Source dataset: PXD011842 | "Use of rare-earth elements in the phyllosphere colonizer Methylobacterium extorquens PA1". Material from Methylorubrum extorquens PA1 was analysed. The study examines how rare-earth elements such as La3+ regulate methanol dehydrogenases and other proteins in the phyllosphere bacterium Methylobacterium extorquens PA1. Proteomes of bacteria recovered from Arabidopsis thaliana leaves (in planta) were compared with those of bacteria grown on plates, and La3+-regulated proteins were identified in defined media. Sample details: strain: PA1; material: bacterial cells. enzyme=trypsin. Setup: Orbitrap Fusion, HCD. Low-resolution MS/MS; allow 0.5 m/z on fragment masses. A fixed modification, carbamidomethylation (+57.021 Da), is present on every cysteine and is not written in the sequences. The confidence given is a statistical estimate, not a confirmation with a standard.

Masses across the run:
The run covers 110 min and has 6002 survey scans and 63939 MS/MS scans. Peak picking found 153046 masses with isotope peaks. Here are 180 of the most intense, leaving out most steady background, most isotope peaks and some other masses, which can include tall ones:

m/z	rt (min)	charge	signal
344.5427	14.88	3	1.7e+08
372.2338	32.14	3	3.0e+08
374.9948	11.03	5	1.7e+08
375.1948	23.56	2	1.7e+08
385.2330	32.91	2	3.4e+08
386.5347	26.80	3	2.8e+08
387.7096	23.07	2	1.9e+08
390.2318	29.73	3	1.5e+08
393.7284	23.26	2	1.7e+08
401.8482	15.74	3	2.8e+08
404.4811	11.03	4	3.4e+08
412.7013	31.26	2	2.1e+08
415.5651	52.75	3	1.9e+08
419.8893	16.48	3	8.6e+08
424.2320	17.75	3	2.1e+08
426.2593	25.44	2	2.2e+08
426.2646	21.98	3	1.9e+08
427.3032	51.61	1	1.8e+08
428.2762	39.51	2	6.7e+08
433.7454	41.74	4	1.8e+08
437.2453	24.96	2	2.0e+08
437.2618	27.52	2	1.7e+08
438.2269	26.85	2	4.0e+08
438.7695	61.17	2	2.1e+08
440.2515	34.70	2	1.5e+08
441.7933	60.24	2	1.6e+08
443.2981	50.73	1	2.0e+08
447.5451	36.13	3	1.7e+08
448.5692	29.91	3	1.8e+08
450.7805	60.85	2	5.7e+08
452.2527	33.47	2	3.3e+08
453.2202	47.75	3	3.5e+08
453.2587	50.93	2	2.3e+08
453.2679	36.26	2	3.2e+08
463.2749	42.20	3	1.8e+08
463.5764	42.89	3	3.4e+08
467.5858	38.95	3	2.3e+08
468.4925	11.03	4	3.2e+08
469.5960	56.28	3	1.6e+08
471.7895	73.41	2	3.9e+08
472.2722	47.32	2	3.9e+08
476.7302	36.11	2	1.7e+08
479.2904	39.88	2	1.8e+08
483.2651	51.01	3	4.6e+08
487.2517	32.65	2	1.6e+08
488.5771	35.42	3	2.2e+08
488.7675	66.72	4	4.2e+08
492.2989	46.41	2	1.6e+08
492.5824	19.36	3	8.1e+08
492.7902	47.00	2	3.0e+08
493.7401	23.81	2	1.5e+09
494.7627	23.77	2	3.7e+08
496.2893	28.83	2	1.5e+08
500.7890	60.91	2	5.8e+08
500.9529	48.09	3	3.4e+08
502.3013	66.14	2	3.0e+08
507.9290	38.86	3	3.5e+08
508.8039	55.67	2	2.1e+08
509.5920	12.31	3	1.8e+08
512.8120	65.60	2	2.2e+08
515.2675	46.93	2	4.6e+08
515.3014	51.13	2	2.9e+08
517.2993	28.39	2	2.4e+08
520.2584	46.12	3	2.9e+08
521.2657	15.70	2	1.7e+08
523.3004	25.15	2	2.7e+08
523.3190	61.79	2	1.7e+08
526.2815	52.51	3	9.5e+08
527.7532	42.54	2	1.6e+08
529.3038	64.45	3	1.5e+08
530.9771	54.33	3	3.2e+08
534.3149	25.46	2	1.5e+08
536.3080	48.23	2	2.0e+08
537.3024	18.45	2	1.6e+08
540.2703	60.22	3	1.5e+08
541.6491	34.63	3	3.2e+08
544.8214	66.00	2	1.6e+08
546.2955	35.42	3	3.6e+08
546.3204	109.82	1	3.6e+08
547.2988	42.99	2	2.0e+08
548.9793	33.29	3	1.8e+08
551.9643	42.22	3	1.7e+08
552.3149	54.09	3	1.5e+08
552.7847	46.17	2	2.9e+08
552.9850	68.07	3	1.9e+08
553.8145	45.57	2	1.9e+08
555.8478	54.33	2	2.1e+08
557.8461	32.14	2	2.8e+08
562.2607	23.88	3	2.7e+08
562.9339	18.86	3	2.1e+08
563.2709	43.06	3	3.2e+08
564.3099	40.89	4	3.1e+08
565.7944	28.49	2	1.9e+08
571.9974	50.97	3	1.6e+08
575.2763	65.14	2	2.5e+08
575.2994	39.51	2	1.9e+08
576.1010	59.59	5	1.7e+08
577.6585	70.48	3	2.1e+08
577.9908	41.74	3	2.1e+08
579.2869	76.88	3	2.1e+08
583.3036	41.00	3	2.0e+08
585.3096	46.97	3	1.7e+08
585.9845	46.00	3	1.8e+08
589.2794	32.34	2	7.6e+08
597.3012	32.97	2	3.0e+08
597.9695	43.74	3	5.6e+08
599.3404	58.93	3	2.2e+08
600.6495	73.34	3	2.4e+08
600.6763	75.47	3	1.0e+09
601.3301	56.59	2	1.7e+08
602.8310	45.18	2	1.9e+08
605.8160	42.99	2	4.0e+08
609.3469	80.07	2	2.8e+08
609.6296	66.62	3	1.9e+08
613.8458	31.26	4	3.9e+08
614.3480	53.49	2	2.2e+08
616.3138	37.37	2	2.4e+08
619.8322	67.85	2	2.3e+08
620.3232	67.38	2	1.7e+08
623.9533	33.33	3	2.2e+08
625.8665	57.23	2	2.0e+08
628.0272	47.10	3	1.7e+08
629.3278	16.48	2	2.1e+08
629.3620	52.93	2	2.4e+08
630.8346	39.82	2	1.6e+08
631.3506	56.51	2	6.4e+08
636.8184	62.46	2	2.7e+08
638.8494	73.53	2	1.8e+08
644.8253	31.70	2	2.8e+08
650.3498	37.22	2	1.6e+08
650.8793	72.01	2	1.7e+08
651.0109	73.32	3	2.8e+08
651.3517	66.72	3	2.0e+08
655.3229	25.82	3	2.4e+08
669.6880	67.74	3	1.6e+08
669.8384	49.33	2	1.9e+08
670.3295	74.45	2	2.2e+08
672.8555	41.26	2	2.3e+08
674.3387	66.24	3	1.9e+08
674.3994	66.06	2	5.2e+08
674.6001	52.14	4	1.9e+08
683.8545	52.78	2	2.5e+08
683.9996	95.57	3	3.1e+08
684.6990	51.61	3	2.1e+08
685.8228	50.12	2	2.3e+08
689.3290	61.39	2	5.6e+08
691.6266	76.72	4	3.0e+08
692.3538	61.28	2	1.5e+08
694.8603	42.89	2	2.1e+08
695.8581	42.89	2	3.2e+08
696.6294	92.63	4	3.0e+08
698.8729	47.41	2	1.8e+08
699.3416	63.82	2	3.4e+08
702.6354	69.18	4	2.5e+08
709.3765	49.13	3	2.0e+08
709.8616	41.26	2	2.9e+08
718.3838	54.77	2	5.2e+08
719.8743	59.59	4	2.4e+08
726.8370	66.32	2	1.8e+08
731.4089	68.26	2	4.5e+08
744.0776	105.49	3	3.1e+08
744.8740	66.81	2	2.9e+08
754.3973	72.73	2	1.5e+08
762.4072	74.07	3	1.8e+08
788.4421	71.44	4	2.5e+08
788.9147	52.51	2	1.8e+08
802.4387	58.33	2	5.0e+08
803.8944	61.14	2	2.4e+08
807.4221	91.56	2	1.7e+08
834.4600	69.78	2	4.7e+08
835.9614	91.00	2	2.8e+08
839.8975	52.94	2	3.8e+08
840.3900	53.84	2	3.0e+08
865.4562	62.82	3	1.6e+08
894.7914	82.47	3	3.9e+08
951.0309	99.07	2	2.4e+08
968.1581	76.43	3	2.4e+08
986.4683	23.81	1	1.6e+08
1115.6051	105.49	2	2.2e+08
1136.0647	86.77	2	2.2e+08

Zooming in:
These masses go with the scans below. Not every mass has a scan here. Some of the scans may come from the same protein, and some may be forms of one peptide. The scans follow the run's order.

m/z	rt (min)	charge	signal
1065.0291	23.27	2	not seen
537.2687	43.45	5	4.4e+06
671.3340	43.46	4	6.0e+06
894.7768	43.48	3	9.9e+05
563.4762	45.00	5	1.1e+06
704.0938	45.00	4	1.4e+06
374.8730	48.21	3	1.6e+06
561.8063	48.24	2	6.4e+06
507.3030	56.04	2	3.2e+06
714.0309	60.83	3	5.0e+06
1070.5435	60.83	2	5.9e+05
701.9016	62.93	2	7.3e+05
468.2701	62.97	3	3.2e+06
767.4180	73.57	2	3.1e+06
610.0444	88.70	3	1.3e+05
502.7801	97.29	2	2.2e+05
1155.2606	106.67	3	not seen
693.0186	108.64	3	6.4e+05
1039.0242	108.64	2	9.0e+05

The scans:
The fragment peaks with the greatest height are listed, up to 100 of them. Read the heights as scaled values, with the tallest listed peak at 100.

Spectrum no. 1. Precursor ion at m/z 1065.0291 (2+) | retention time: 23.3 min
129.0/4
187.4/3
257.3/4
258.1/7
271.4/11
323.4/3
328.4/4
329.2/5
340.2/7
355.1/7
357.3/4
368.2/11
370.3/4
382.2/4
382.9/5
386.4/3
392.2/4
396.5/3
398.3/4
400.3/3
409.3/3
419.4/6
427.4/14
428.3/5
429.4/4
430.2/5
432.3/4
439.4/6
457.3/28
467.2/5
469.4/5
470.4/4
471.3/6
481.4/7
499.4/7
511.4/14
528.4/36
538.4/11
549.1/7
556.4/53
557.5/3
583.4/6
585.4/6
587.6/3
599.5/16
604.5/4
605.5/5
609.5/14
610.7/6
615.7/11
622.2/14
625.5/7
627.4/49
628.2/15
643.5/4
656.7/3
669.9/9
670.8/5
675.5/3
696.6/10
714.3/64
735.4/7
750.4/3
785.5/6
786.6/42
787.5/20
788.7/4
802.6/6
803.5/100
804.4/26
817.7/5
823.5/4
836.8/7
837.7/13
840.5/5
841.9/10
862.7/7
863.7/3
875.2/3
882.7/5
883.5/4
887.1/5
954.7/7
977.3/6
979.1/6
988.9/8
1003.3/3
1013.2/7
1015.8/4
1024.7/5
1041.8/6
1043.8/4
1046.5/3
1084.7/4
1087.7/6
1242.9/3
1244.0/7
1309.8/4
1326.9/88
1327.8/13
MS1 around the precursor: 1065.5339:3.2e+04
Peptide matches: unidentified

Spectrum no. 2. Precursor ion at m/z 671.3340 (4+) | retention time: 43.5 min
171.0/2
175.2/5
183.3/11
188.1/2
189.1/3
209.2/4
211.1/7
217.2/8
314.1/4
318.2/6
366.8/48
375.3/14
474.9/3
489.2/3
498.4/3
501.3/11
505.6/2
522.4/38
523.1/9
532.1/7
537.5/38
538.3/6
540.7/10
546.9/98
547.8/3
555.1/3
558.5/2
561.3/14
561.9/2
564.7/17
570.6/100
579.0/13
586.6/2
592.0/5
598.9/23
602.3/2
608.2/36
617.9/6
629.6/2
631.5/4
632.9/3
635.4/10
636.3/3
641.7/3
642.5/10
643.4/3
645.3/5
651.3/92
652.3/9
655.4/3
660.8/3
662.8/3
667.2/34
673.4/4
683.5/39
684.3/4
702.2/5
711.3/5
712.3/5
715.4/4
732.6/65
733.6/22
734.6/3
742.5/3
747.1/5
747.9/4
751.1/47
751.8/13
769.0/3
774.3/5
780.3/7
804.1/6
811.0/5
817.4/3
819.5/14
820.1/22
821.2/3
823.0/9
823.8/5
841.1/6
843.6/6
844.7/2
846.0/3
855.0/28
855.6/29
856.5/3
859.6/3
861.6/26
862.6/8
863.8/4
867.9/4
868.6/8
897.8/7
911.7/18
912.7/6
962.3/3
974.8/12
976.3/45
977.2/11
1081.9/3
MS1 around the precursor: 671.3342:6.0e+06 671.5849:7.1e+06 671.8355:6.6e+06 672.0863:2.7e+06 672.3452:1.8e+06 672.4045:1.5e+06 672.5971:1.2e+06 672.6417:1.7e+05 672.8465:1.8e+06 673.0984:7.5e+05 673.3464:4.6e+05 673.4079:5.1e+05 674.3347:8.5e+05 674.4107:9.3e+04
Peptide matches: {"TDETTRPTTREPDHAIEPIFAER": "99%"}
Protein: Nitroreductase family protein (KEC54_25515, A0AAX3WDR6, Methylorubrum extorquens)
Explained peaks:
ion	m/z
y1 +R	175.2
y3 +AE	375.3
y4 +F	522.4
y5 +I	635.4
y6 +P	732.6
y6^2	366.8
y7 +E	861.6
y8 +I	974.8
y21^3	823.0
b2 +TD	217.2
b13^2	751.1
b13^3	501.3
b14^2 +H	819.5
b14^3	546.9
b15^2 +A	855.0
b15^3	570.6
b16^2 +I	911.7
b16^3	608.2
b17^2 +E	976.3
b17^3	651.3
b18^3 +P	683.5
p-H2O^4	667.2
y5 iso1	636.3
y6 iso1	733.6
y7 iso1	862.6

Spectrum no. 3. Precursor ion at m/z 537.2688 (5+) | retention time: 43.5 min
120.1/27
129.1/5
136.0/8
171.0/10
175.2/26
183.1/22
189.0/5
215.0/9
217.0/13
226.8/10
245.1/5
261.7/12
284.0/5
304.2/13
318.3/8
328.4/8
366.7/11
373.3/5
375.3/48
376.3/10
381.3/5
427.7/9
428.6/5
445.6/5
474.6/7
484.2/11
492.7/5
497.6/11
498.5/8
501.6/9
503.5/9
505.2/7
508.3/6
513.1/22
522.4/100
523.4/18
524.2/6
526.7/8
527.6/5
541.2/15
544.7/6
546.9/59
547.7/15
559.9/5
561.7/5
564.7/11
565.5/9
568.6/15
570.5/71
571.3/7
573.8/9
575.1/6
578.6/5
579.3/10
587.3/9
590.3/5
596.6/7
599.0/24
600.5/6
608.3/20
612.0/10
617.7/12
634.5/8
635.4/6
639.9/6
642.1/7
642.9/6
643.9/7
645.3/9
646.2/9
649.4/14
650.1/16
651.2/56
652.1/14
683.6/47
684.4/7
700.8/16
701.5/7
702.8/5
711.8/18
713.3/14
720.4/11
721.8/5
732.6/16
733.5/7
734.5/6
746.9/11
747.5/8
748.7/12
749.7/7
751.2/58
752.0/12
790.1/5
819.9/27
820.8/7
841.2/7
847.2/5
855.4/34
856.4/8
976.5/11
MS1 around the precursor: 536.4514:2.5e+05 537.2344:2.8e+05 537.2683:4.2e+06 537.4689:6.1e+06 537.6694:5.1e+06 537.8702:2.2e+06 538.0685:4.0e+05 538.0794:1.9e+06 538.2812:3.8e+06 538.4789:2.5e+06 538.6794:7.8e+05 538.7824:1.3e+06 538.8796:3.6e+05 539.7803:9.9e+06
Same neutral mass as scan 2, in a different charge state and at about the same time. Shared peaks include that scan's b15^2, b15^3, b17^3, b18^3, y1, y3, y4 and y6.
Peptide matches: {"TDETTRPTTREPDHAIEPIFAER": "99%"}
Protein: Nitroreductase family protein (KEC54_25515, A0AAX3WDR6, Methylorubrum extorquens)
Explained peaks:
ion	m/z
y1 +R	175.2
y2 +E	304.2
y3 +A	375.3
y4 +F	522.4
y4^2	261.7
y6 +PI	732.6
y11^2	649.4
b13^2	751.2
b14^3 +H	546.9
b15^2 +A	855.4
b15^3	570.5
b17^3 +IE	651.2
b18^3 +P	683.6
F immonium	120.1
y3 iso1	376.3
y4 iso1	523.4
y6 iso1	733.5

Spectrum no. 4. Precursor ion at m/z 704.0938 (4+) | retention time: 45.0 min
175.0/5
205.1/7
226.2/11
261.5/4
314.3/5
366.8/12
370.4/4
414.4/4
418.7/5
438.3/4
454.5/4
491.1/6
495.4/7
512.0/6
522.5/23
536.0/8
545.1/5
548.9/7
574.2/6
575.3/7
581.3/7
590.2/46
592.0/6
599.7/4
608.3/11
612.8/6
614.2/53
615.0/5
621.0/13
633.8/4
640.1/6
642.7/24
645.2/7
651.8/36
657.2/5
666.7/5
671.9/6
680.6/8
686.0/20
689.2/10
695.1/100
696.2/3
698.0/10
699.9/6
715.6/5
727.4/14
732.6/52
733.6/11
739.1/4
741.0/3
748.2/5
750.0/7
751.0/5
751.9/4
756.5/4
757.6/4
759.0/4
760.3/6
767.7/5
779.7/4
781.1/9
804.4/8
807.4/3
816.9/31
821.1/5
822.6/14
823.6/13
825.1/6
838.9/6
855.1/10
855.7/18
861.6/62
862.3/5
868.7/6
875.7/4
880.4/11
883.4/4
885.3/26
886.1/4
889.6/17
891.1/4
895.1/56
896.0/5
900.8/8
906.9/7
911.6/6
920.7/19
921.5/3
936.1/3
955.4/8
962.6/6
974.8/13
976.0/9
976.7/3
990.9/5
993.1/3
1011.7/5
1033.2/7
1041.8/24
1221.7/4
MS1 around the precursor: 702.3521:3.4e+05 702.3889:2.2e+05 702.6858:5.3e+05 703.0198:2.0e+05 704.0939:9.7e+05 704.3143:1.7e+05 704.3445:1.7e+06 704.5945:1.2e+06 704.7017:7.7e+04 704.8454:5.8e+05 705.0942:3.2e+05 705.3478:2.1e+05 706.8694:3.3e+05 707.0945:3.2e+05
Relative to scan 3, the neutral mass is about 131.04 Da heavier. Recurring here: scan 3's y4 and y6. Moved by the same mass, divided by the ion's charge: that scan's b13^2 to 816.9 (b14^2 here), b15^2 to 920.7 (b16^2 here), b15^3 to 614.2 (b16^3 here), b17^3 to 695.1 (b18^3 here), b18^3 to 727.4 (b19^3 here).
Peptide matches: {"MTDETTRPTTREPDHAIEPIFAER": "99%"}
Protein: Nitroreductase family protein (KEC54_25515, A0AAX3WDR6, Methylorubrum extorquens)
Explained peaks:
ion	m/z
y4	522.5
y6 +PI	732.6
y6^2	366.8
y7 +E	861.6
y8 +I	974.8
y12^2	698.0
y15^2 +TRE	891.1
y23^3	895.1
b14^2	816.9
b15^2 +H	885.3
b16^2 +A	920.7
b16^3	614.2
b17^3 +I	651.8
b18^2 +E	1041.8
b18^3	695.1
b19^3 +P	727.4
y6 iso1	733.6

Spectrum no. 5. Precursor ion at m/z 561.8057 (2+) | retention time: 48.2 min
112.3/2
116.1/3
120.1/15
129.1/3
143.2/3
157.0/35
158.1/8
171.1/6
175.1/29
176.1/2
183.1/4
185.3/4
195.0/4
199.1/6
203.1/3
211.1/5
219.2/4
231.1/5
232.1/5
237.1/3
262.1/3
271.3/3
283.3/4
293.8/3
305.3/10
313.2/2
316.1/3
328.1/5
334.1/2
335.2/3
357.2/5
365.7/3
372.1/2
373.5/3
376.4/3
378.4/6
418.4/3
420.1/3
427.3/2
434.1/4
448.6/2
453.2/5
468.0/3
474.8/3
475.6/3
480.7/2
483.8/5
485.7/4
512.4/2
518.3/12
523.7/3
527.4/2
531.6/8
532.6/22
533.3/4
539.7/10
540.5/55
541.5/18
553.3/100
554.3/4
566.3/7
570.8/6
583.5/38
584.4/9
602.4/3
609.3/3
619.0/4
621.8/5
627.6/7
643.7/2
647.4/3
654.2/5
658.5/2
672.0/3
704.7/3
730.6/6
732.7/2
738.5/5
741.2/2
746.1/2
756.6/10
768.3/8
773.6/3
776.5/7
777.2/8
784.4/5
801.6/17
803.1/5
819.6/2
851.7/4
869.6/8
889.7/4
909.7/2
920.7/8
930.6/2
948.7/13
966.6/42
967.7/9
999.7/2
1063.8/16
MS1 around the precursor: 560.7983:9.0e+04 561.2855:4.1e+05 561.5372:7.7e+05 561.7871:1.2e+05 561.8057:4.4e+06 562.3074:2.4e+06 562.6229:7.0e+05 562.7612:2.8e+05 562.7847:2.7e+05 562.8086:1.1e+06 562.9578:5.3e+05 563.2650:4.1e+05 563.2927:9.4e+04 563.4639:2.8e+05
Peptide matches: {"RPITDFAFR": "99%"}
Protein: Nitroreductase family protein (KEC54_25515, A0AAX3WDR6, Methylorubrum extorquens)
Explained peaks:
ion	m/z
y1 +R	175.1
y4 +FAF	540.5
y6 +TD	756.6
y7 +I	869.6
y8 +P	966.6
b5	583.5
b6 +F	730.6
b7 +A	801.6
b8 +F	948.7
y2-NH3	305.3
y3-NH3	376.4
y6-H2O	738.5
y7-H2O	851.7
b8-H2O	930.6
p-H2O^2	553.3
F immonium	120.1
y4 iso1	541.5
b5 iso1	584.4
y8 iso1	967.7

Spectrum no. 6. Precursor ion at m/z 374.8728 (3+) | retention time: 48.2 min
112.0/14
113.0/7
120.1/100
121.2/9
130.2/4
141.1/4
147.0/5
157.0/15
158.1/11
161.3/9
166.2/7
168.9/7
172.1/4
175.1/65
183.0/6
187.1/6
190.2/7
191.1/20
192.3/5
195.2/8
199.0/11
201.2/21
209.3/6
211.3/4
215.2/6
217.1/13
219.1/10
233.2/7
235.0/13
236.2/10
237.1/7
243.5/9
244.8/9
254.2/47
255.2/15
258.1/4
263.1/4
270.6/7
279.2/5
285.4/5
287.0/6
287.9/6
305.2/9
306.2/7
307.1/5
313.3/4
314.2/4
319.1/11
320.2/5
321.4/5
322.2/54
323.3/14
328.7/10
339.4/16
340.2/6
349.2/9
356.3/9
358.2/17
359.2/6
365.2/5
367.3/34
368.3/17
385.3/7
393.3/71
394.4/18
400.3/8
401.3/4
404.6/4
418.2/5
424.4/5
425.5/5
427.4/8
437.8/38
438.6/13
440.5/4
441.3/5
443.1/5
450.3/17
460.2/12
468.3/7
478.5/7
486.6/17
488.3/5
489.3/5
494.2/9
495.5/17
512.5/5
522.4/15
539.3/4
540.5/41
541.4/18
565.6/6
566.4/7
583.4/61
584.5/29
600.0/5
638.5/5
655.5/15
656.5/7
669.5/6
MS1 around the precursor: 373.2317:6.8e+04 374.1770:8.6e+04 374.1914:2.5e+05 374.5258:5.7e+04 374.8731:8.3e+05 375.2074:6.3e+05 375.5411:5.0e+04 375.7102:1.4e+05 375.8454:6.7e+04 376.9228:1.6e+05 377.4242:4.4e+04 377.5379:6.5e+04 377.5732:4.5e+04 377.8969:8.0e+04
The same neutral mass as scan 5, in a different charge state and at about the same time. Shared peaks include scan 5's b5, y1 and y4.
Peptide matches: {"RPITDFAFR": "99%"}
Protein: Nitroreductase family protein (KEC54_25515, A0AAX3WDR6, Methylorubrum extorquens)
Explained peaks:
ion	m/z
y1 +R	175.1
y2 +F	322.2
y3 +A	393.3
y4 +F	540.5
y5 +D	655.5
b2 +RP	254.2
b3 +I	367.3
b4 +T	468.3
b4^2	235.0
b5 +D	583.4
y2-NH3	305.2
b3-H2O	349.2
a3	339.4
F immonium	120.1
y3 iso1	394.4
y4 iso1	541.4
b5 iso1	584.5
y5 iso1	656.5

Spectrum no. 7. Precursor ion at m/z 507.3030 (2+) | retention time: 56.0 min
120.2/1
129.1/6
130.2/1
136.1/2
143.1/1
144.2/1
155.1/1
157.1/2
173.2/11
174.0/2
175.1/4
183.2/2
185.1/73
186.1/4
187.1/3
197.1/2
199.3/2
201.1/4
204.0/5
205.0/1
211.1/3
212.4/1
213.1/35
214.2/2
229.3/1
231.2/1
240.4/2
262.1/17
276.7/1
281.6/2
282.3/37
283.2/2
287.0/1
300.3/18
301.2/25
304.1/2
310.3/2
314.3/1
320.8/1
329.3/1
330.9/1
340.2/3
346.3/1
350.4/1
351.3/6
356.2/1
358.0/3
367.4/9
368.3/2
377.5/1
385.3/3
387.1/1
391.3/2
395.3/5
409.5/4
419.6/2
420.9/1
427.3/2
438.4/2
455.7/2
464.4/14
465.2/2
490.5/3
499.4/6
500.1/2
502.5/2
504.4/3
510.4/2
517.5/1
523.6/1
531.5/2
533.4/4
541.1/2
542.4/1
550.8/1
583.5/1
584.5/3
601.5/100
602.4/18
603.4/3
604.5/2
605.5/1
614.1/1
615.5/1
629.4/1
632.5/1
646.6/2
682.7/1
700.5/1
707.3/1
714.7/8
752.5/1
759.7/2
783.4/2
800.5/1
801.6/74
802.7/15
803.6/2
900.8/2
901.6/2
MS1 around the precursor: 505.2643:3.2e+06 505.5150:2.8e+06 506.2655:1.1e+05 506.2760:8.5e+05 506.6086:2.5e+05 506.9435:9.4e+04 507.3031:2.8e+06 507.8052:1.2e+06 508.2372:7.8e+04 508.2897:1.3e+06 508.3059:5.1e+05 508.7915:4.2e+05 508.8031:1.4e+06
Peptide matches: {"LVSIPLESR": "99%"}
Protein: N-acetyl-gamma-glutamyl-phosphate reductase (argC, A0A1S1P5A1, Methylorubrum extorquens)
Explained peaks:
ion	m/z
y1 +R	175.1
y2 +S	262.1
y4 +LE	504.4
y5 +P	601.5
y5^2	301.2
y6 +I	714.7
y7 +S	801.6
y8 +V	900.8
b2 +LV	213.1
b3 +S	300.3
b3-H2O	282.3
b4-H2O	395.3
a2	185.1
y5 iso1	602.4
y7 iso1	802.7
y8 iso1	901.6

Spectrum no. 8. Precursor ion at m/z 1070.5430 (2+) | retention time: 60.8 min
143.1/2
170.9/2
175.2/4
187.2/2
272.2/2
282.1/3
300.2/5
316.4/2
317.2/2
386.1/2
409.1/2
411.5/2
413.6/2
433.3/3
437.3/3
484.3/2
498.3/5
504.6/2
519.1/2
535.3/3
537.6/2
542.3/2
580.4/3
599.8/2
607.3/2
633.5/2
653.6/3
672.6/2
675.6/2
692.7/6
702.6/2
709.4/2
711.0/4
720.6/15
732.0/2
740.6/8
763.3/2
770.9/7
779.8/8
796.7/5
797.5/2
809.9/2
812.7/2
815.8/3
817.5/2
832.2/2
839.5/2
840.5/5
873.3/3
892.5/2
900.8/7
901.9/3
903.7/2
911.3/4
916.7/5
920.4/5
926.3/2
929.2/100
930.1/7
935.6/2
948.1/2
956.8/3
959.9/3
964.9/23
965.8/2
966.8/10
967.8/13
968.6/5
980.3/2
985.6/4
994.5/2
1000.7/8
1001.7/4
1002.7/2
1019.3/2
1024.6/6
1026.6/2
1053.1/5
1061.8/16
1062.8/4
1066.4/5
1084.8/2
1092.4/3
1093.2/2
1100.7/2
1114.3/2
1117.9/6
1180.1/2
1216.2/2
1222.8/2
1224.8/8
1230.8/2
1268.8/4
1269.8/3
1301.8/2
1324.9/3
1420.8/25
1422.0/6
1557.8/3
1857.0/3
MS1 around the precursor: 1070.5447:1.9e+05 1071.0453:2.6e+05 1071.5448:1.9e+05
Peptide matches: {"GLIPSDHPVSINAVSGYSGGGR": "99%"}
Protein: N-acetyl-gamma-glutamyl-phosphate reductase (argC, A0A1S1P5A1, Methylorubrum extorquens)
Explained peaks:
ion	m/z
y1 +R	175.2
y5	433.3
y8 +SGY	740.6
y9 +V	839.5
y11 +NA	1024.6
y13 +SI	1224.8
y15 +PV	1420.8
y15^2	711.0
y16^2 +H	779.8
y19 +PSD	1857.0
y19^2	929.2
b7	720.6
b8 +P	817.5
b9 +V	916.7
b12 +SIN	1230.8
b13 +A	1301.8
b7-H2O	702.6
p-H2O^2	1061.8
y15 iso1	1422.0

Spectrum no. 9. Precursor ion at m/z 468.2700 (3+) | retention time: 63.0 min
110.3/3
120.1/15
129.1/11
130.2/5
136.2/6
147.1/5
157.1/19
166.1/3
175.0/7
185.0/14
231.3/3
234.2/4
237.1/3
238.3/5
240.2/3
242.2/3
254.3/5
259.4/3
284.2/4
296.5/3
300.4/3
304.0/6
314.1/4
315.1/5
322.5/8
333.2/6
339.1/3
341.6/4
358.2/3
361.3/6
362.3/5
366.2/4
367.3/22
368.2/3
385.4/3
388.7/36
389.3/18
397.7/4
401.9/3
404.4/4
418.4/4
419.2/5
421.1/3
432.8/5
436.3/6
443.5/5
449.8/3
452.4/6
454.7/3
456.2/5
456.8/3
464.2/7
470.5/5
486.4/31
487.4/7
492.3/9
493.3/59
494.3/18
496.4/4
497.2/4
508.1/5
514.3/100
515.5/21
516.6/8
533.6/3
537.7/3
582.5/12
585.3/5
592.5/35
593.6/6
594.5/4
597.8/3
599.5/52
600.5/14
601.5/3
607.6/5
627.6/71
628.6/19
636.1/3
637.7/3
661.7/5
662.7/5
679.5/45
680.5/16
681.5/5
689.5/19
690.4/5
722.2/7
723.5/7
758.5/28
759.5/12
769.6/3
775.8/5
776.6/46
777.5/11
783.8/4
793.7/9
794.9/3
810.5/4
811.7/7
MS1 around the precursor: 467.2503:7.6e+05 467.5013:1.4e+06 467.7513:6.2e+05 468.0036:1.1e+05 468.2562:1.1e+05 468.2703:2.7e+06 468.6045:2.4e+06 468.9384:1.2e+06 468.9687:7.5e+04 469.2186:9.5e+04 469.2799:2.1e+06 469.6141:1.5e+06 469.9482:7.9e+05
Peptide matches: {"RPIFIPSVGNFR": "99%"}
Protein: N-acetyl-gamma-glutamyl-phosphate reductase (argC, A0A1S1P5A1, Methylorubrum extorquens)
Explained peaks:
ion	m/z
y4	493.3
y5 +V	592.5
y6 +S	679.5
y7 +P	776.6
y7^2	388.7
b2 +RP	254.3
b3 +I	367.3
b4 +F	514.3
b5 +I	627.6
b7 +PS	811.7
y1-H2O	157.1
y7-H2O	758.5
a1	129.1
F immonium	120.1
b3 iso1	368.2
y4 iso1	494.3
b4 iso1	515.5
y5 iso1	593.6
b5 iso1	628.6
y6 iso1	680.5
y7-H2O iso1	759.5
y7 iso1	777.5

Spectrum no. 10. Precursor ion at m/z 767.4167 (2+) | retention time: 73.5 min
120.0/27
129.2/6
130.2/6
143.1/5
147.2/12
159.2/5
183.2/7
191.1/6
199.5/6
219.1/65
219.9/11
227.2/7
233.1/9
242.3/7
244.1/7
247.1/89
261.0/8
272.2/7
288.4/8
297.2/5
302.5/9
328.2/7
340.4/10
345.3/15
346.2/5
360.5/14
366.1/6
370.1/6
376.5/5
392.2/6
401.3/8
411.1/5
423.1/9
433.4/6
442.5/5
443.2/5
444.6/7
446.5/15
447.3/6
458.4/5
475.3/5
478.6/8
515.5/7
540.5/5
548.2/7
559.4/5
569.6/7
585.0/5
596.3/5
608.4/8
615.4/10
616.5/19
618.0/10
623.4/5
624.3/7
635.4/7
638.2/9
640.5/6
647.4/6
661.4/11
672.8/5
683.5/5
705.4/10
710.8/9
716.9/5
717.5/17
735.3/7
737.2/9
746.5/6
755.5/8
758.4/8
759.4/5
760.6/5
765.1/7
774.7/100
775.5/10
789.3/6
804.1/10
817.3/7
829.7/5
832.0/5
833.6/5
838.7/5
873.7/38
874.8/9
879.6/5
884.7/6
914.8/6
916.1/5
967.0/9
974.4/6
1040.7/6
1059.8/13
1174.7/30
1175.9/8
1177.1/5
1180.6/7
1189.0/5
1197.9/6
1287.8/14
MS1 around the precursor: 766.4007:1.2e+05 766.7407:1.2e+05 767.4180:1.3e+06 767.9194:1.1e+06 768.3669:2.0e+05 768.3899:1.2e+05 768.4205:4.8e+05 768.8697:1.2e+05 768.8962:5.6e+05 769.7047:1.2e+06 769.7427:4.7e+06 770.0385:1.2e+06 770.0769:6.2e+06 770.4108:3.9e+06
Peptide matches: {"VFIDGEVGTTGLGIR": "99%"}
Protein: N-acetyl-gamma-glutamyl-phosphate reductase (argC, A0A1S1P5A1, Methylorubrum extorquens)
Explained peaks:
ion	m/z
y2 +IR	288.4
y3 +G	345.3
y4 +L	458.4
y5 +G	515.5
y6 +T	616.5
y7 +T	717.5
y8 +G	774.7
y9 +V	873.7
y11 +GE	1059.8
y12 +D	1174.7
y13 +I	1287.8
b2 +VF	247.1
b3 +I	360.5
b4 +D	475.3
b6 +GE	661.4
a2	219.1
F immonium	120.0
y8 iso1	775.5
y9 iso1	874.8
y12 iso1	1175.9

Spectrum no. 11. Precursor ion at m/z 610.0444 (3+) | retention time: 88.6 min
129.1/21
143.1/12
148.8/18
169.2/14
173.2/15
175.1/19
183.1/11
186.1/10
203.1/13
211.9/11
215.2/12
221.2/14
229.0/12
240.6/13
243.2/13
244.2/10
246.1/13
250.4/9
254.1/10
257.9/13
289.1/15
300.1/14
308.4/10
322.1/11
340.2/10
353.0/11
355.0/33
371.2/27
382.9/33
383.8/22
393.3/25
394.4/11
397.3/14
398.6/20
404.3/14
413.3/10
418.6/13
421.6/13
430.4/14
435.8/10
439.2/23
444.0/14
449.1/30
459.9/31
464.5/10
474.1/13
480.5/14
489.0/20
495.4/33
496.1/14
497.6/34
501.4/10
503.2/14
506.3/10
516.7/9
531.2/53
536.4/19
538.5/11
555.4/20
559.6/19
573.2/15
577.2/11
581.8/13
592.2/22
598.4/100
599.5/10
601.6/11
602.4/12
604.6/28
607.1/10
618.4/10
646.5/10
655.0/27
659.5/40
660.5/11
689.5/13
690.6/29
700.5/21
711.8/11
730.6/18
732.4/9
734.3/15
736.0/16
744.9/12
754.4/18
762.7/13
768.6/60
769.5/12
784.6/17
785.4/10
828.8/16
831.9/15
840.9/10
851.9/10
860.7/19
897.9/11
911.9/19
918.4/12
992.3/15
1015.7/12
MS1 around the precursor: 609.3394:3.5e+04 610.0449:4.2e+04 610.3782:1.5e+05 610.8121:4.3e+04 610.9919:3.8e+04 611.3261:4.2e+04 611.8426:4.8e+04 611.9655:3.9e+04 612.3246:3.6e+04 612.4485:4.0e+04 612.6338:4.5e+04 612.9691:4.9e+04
Peptide matches: {"RILPPLLDAAGLPALAAR": "99%"}
Protein: Uncharacterized protein (Mchl_1677, B7KTL3, Methylorubrum extorquens)
Explained peaks:
ion	m/z
y1 +R	175.1
y2 +A	246.1
y4 +LA	430.4
y5 +A	501.4
y6 +P	598.4
y8 +GL	768.6
b4	480.5
b6 +PL	690.6
b8^2 +LD	459.9
b9^2 +A	495.4
b10^2 +A	531.2
b11^2 +G	559.6
y6 iso1	599.5
y8 iso1	769.5

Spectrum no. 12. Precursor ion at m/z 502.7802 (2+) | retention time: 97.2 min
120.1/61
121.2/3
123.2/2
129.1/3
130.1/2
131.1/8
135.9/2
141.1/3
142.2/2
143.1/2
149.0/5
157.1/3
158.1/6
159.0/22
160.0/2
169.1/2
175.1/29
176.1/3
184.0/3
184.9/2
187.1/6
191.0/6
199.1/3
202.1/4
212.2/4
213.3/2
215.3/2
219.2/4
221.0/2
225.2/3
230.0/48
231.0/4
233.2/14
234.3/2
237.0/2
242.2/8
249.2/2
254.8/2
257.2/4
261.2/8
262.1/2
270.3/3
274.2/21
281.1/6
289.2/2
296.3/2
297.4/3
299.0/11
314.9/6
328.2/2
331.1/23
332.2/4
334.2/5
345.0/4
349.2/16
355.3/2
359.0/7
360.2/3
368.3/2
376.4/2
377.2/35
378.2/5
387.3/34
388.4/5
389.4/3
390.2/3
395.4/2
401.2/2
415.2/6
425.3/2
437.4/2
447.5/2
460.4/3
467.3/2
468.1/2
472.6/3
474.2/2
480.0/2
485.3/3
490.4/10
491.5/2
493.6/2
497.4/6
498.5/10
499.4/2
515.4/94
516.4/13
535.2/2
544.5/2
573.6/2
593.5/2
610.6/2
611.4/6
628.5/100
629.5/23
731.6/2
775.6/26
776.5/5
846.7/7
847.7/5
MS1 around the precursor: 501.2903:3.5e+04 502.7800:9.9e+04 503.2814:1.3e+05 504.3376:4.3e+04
Peptide matches: no reliable match

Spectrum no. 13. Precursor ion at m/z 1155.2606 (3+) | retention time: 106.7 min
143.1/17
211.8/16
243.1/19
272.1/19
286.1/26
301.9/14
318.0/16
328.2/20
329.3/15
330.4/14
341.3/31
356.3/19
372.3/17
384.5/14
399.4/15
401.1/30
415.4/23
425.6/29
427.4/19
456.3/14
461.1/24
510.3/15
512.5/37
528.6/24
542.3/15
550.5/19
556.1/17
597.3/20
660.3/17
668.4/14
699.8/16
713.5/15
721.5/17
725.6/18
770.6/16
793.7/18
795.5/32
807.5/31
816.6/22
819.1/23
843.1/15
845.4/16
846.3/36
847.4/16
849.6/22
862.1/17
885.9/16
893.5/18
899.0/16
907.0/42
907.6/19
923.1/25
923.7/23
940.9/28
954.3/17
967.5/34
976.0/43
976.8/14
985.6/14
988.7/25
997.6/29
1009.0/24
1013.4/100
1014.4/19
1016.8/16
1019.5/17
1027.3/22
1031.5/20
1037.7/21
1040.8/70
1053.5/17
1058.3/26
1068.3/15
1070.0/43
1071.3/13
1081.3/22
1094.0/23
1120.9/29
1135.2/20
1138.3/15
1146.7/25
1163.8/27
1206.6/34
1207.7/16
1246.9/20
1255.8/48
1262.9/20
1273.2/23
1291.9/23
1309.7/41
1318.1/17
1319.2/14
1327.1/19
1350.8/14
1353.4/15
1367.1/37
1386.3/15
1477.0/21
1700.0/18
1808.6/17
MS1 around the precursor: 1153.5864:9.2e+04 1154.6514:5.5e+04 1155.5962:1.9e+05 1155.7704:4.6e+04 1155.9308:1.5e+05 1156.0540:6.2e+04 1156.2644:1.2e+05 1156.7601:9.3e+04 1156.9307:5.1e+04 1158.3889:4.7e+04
Peptide matches: {"AILEEVDLAVLCLPDDASRETAALADSLPGGGPK": "90%"}
Protein: N-acetyl-gamma-glutamyl-phosphate reductase (argC, A0A1S1P5A1, Methylorubrum extorquens)
Explained peaks:
ion	m/z
y5	415.4
y6 +P	512.5
y18^2	849.6
y19^2 +D	907.0
y22^2 +LPD	1070.0
y22^3	713.5
y24^2 +LC	1206.6
y25^2 +V	1255.8
y32^3	1094.0
b4	427.4
b5 +E	556.1
b10	1053.5
b19^2	1040.8
b28^2	1477.0
b7 or y16^2	770.6
y21^2 or y30^3	1013.4

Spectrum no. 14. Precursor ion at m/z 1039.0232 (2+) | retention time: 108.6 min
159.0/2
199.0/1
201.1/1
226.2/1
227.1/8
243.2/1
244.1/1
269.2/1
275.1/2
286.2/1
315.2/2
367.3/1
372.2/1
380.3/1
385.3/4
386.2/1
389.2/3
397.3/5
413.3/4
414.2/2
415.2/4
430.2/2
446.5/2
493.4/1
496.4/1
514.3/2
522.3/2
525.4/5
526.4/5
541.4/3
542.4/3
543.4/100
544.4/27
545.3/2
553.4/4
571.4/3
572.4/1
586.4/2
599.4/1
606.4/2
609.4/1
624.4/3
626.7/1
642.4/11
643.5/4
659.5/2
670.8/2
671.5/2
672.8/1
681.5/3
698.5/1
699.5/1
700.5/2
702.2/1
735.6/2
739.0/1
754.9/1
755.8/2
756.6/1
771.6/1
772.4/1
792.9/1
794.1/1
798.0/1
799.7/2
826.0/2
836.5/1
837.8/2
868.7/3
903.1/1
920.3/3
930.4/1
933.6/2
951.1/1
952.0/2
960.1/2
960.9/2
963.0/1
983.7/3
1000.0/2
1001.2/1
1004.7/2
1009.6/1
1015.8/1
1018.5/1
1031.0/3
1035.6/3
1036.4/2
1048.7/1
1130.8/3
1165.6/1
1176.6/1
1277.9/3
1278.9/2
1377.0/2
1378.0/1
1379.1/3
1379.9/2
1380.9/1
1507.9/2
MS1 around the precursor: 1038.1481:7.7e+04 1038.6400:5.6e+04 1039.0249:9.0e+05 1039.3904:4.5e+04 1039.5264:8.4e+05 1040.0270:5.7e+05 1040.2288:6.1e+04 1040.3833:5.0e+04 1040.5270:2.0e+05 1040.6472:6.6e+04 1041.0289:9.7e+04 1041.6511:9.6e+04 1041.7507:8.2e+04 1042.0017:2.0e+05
Peptide matches: {"GTPEWQTFFDLLVPGNQK": "99%"}
Protein: Nitroreductase family protein (KEC54_25515, A0AAX3WDR6, Methylorubrum extorquens)
Explained peaks:
ion	m/z
y3 +NQK	389.2
y4 +G	446.5
y5 +P	543.4
y6 +V	642.4
y8 +LL	868.7
y9 +D	983.7
y10 +F	1130.8
y11 +F	1277.9
y16^2	960.1
b4	385.3
b5 +W	571.4
y5-H2O	525.4
y6-H2O	624.4
b5-H2O	553.4
b4 iso1	386.2
y5 iso1	544.4
b5 iso1	572.4
y6 iso1	643.5
y11 iso1	1278.9

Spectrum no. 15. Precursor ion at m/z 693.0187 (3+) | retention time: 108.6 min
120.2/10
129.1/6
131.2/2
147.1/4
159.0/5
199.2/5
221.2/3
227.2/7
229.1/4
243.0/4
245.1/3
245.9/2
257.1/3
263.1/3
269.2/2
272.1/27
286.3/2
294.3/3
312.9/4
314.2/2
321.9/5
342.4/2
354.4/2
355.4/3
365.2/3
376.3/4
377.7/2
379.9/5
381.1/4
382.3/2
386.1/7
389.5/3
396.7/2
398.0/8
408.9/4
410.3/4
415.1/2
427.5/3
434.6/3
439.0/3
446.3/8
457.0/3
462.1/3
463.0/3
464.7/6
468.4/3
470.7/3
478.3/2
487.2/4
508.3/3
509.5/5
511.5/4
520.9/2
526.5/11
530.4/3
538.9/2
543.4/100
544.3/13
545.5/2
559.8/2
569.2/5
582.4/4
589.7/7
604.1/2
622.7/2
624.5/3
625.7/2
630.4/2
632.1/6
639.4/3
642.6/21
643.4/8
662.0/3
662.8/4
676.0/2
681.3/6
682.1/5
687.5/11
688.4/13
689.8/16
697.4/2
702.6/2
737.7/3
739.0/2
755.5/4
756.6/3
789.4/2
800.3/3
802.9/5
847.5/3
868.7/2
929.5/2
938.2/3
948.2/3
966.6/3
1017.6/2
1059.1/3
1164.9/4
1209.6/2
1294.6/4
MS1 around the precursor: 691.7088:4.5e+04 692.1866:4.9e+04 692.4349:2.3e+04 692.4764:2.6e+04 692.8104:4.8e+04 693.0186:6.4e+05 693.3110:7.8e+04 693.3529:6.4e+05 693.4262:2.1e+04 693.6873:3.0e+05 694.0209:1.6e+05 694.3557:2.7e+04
The same neutral mass as scan 14, at another charge and at about the same time. Shared peaks include scan 14's y4, y5, y6 and y8.
Peptide matches: {"GTPEWQTFFDLLVPGNQK": "99%"}
Protein: Nitroreductase family protein (KEC54_25515, A0AAX3WDR6, Methylorubrum extorquens)
Explained peaks:
ion	m/z
y1 +K	147.1
y4 +GNQ	446.3
y5 +P	543.4
y5^2	272.1
y6 +V	642.6
y7 +L	755.5
y8 +L	868.7
y12^2	689.8
b7	800.3
b10 +FFD	1209.6
y5-NH3	526.5
b8-H2O	929.5
p-H2O^3	687.5
F immonium	120.2
y5 iso1	544.3
y6 iso1	643.4

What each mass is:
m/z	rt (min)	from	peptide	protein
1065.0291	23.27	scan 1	no label	-
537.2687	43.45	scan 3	TDETTRPTTREPDHAIEPIFAER	Nitroreductase family protein (A0AAX3WDR6)
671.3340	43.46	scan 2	TDETTRPTTREPDHAIEPIFAER	Nitroreductase family protein (A0AAX3WDR6)
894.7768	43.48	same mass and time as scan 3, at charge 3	TDETTRPTTREPDHAIEPIFAER	Nitroreductase family protein (A0AAX3WDR6)
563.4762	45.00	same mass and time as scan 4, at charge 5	MTDETTRPTTREPDHAIEPIFAER	Nitroreductase family protein (A0AAX3WDR6)
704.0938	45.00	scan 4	MTDETTRPTTREPDHAIEPIFAER	Nitroreductase family protein (A0AAX3WDR6)
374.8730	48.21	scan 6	RPITDFAFR	Nitroreductase family protein (A0AAX3WDR6)
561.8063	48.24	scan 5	RPITDFAFR	Nitroreductase family protein (A0AAX3WDR6)
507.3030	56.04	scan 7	LVSIPLESR	argC
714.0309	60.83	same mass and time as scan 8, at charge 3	GLIPSDHPVSINAVSGYSGGGR	argC
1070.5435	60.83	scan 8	GLIPSDHPVSINAVSGYSGGGR	argC
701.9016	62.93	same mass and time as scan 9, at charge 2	RPIFIPSVGNFR	argC
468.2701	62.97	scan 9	RPIFIPSVGNFR	argC
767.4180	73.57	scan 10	VFIDGEVGTTGLGIR	argC
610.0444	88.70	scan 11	RILPPLLDAAGLPALAAR	Uncharacterized protein (B7KTL3)
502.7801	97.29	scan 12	no label	-
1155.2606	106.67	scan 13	AILEEVDLAVLCLPDDASRETAALADSLPGGGPK	argC
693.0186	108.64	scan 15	GTPEWQTFFDLLVPGNQK	Nitroreductase family protein (A0AAX3WDR6)
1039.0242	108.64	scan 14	GTPEWQTFFDLLVPGNQK	Nitroreductase family protein (A0AAX3WDR6)

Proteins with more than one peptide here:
- Scans 2, 3, 4, 5, 6, 14 and 15: 4 peptides of Nitroreductase family protein (KEC54_25515, A0AAX3WDR6, Methylorubrum extorquens). These scans cover residues 1-24, 67-84 and 187-195 of its 203 residues.
- Scans 7, 8, 9, 10 and 13: 5 peptides of N-acetyl-gamma-glutamyl-phosphate reductase (argC, A0A1S1P5A1, Methylorubrum extorquens). These scans cover residues 10-24, 35-43, 51-84, 140-161 and 199-210 of its 314 residues.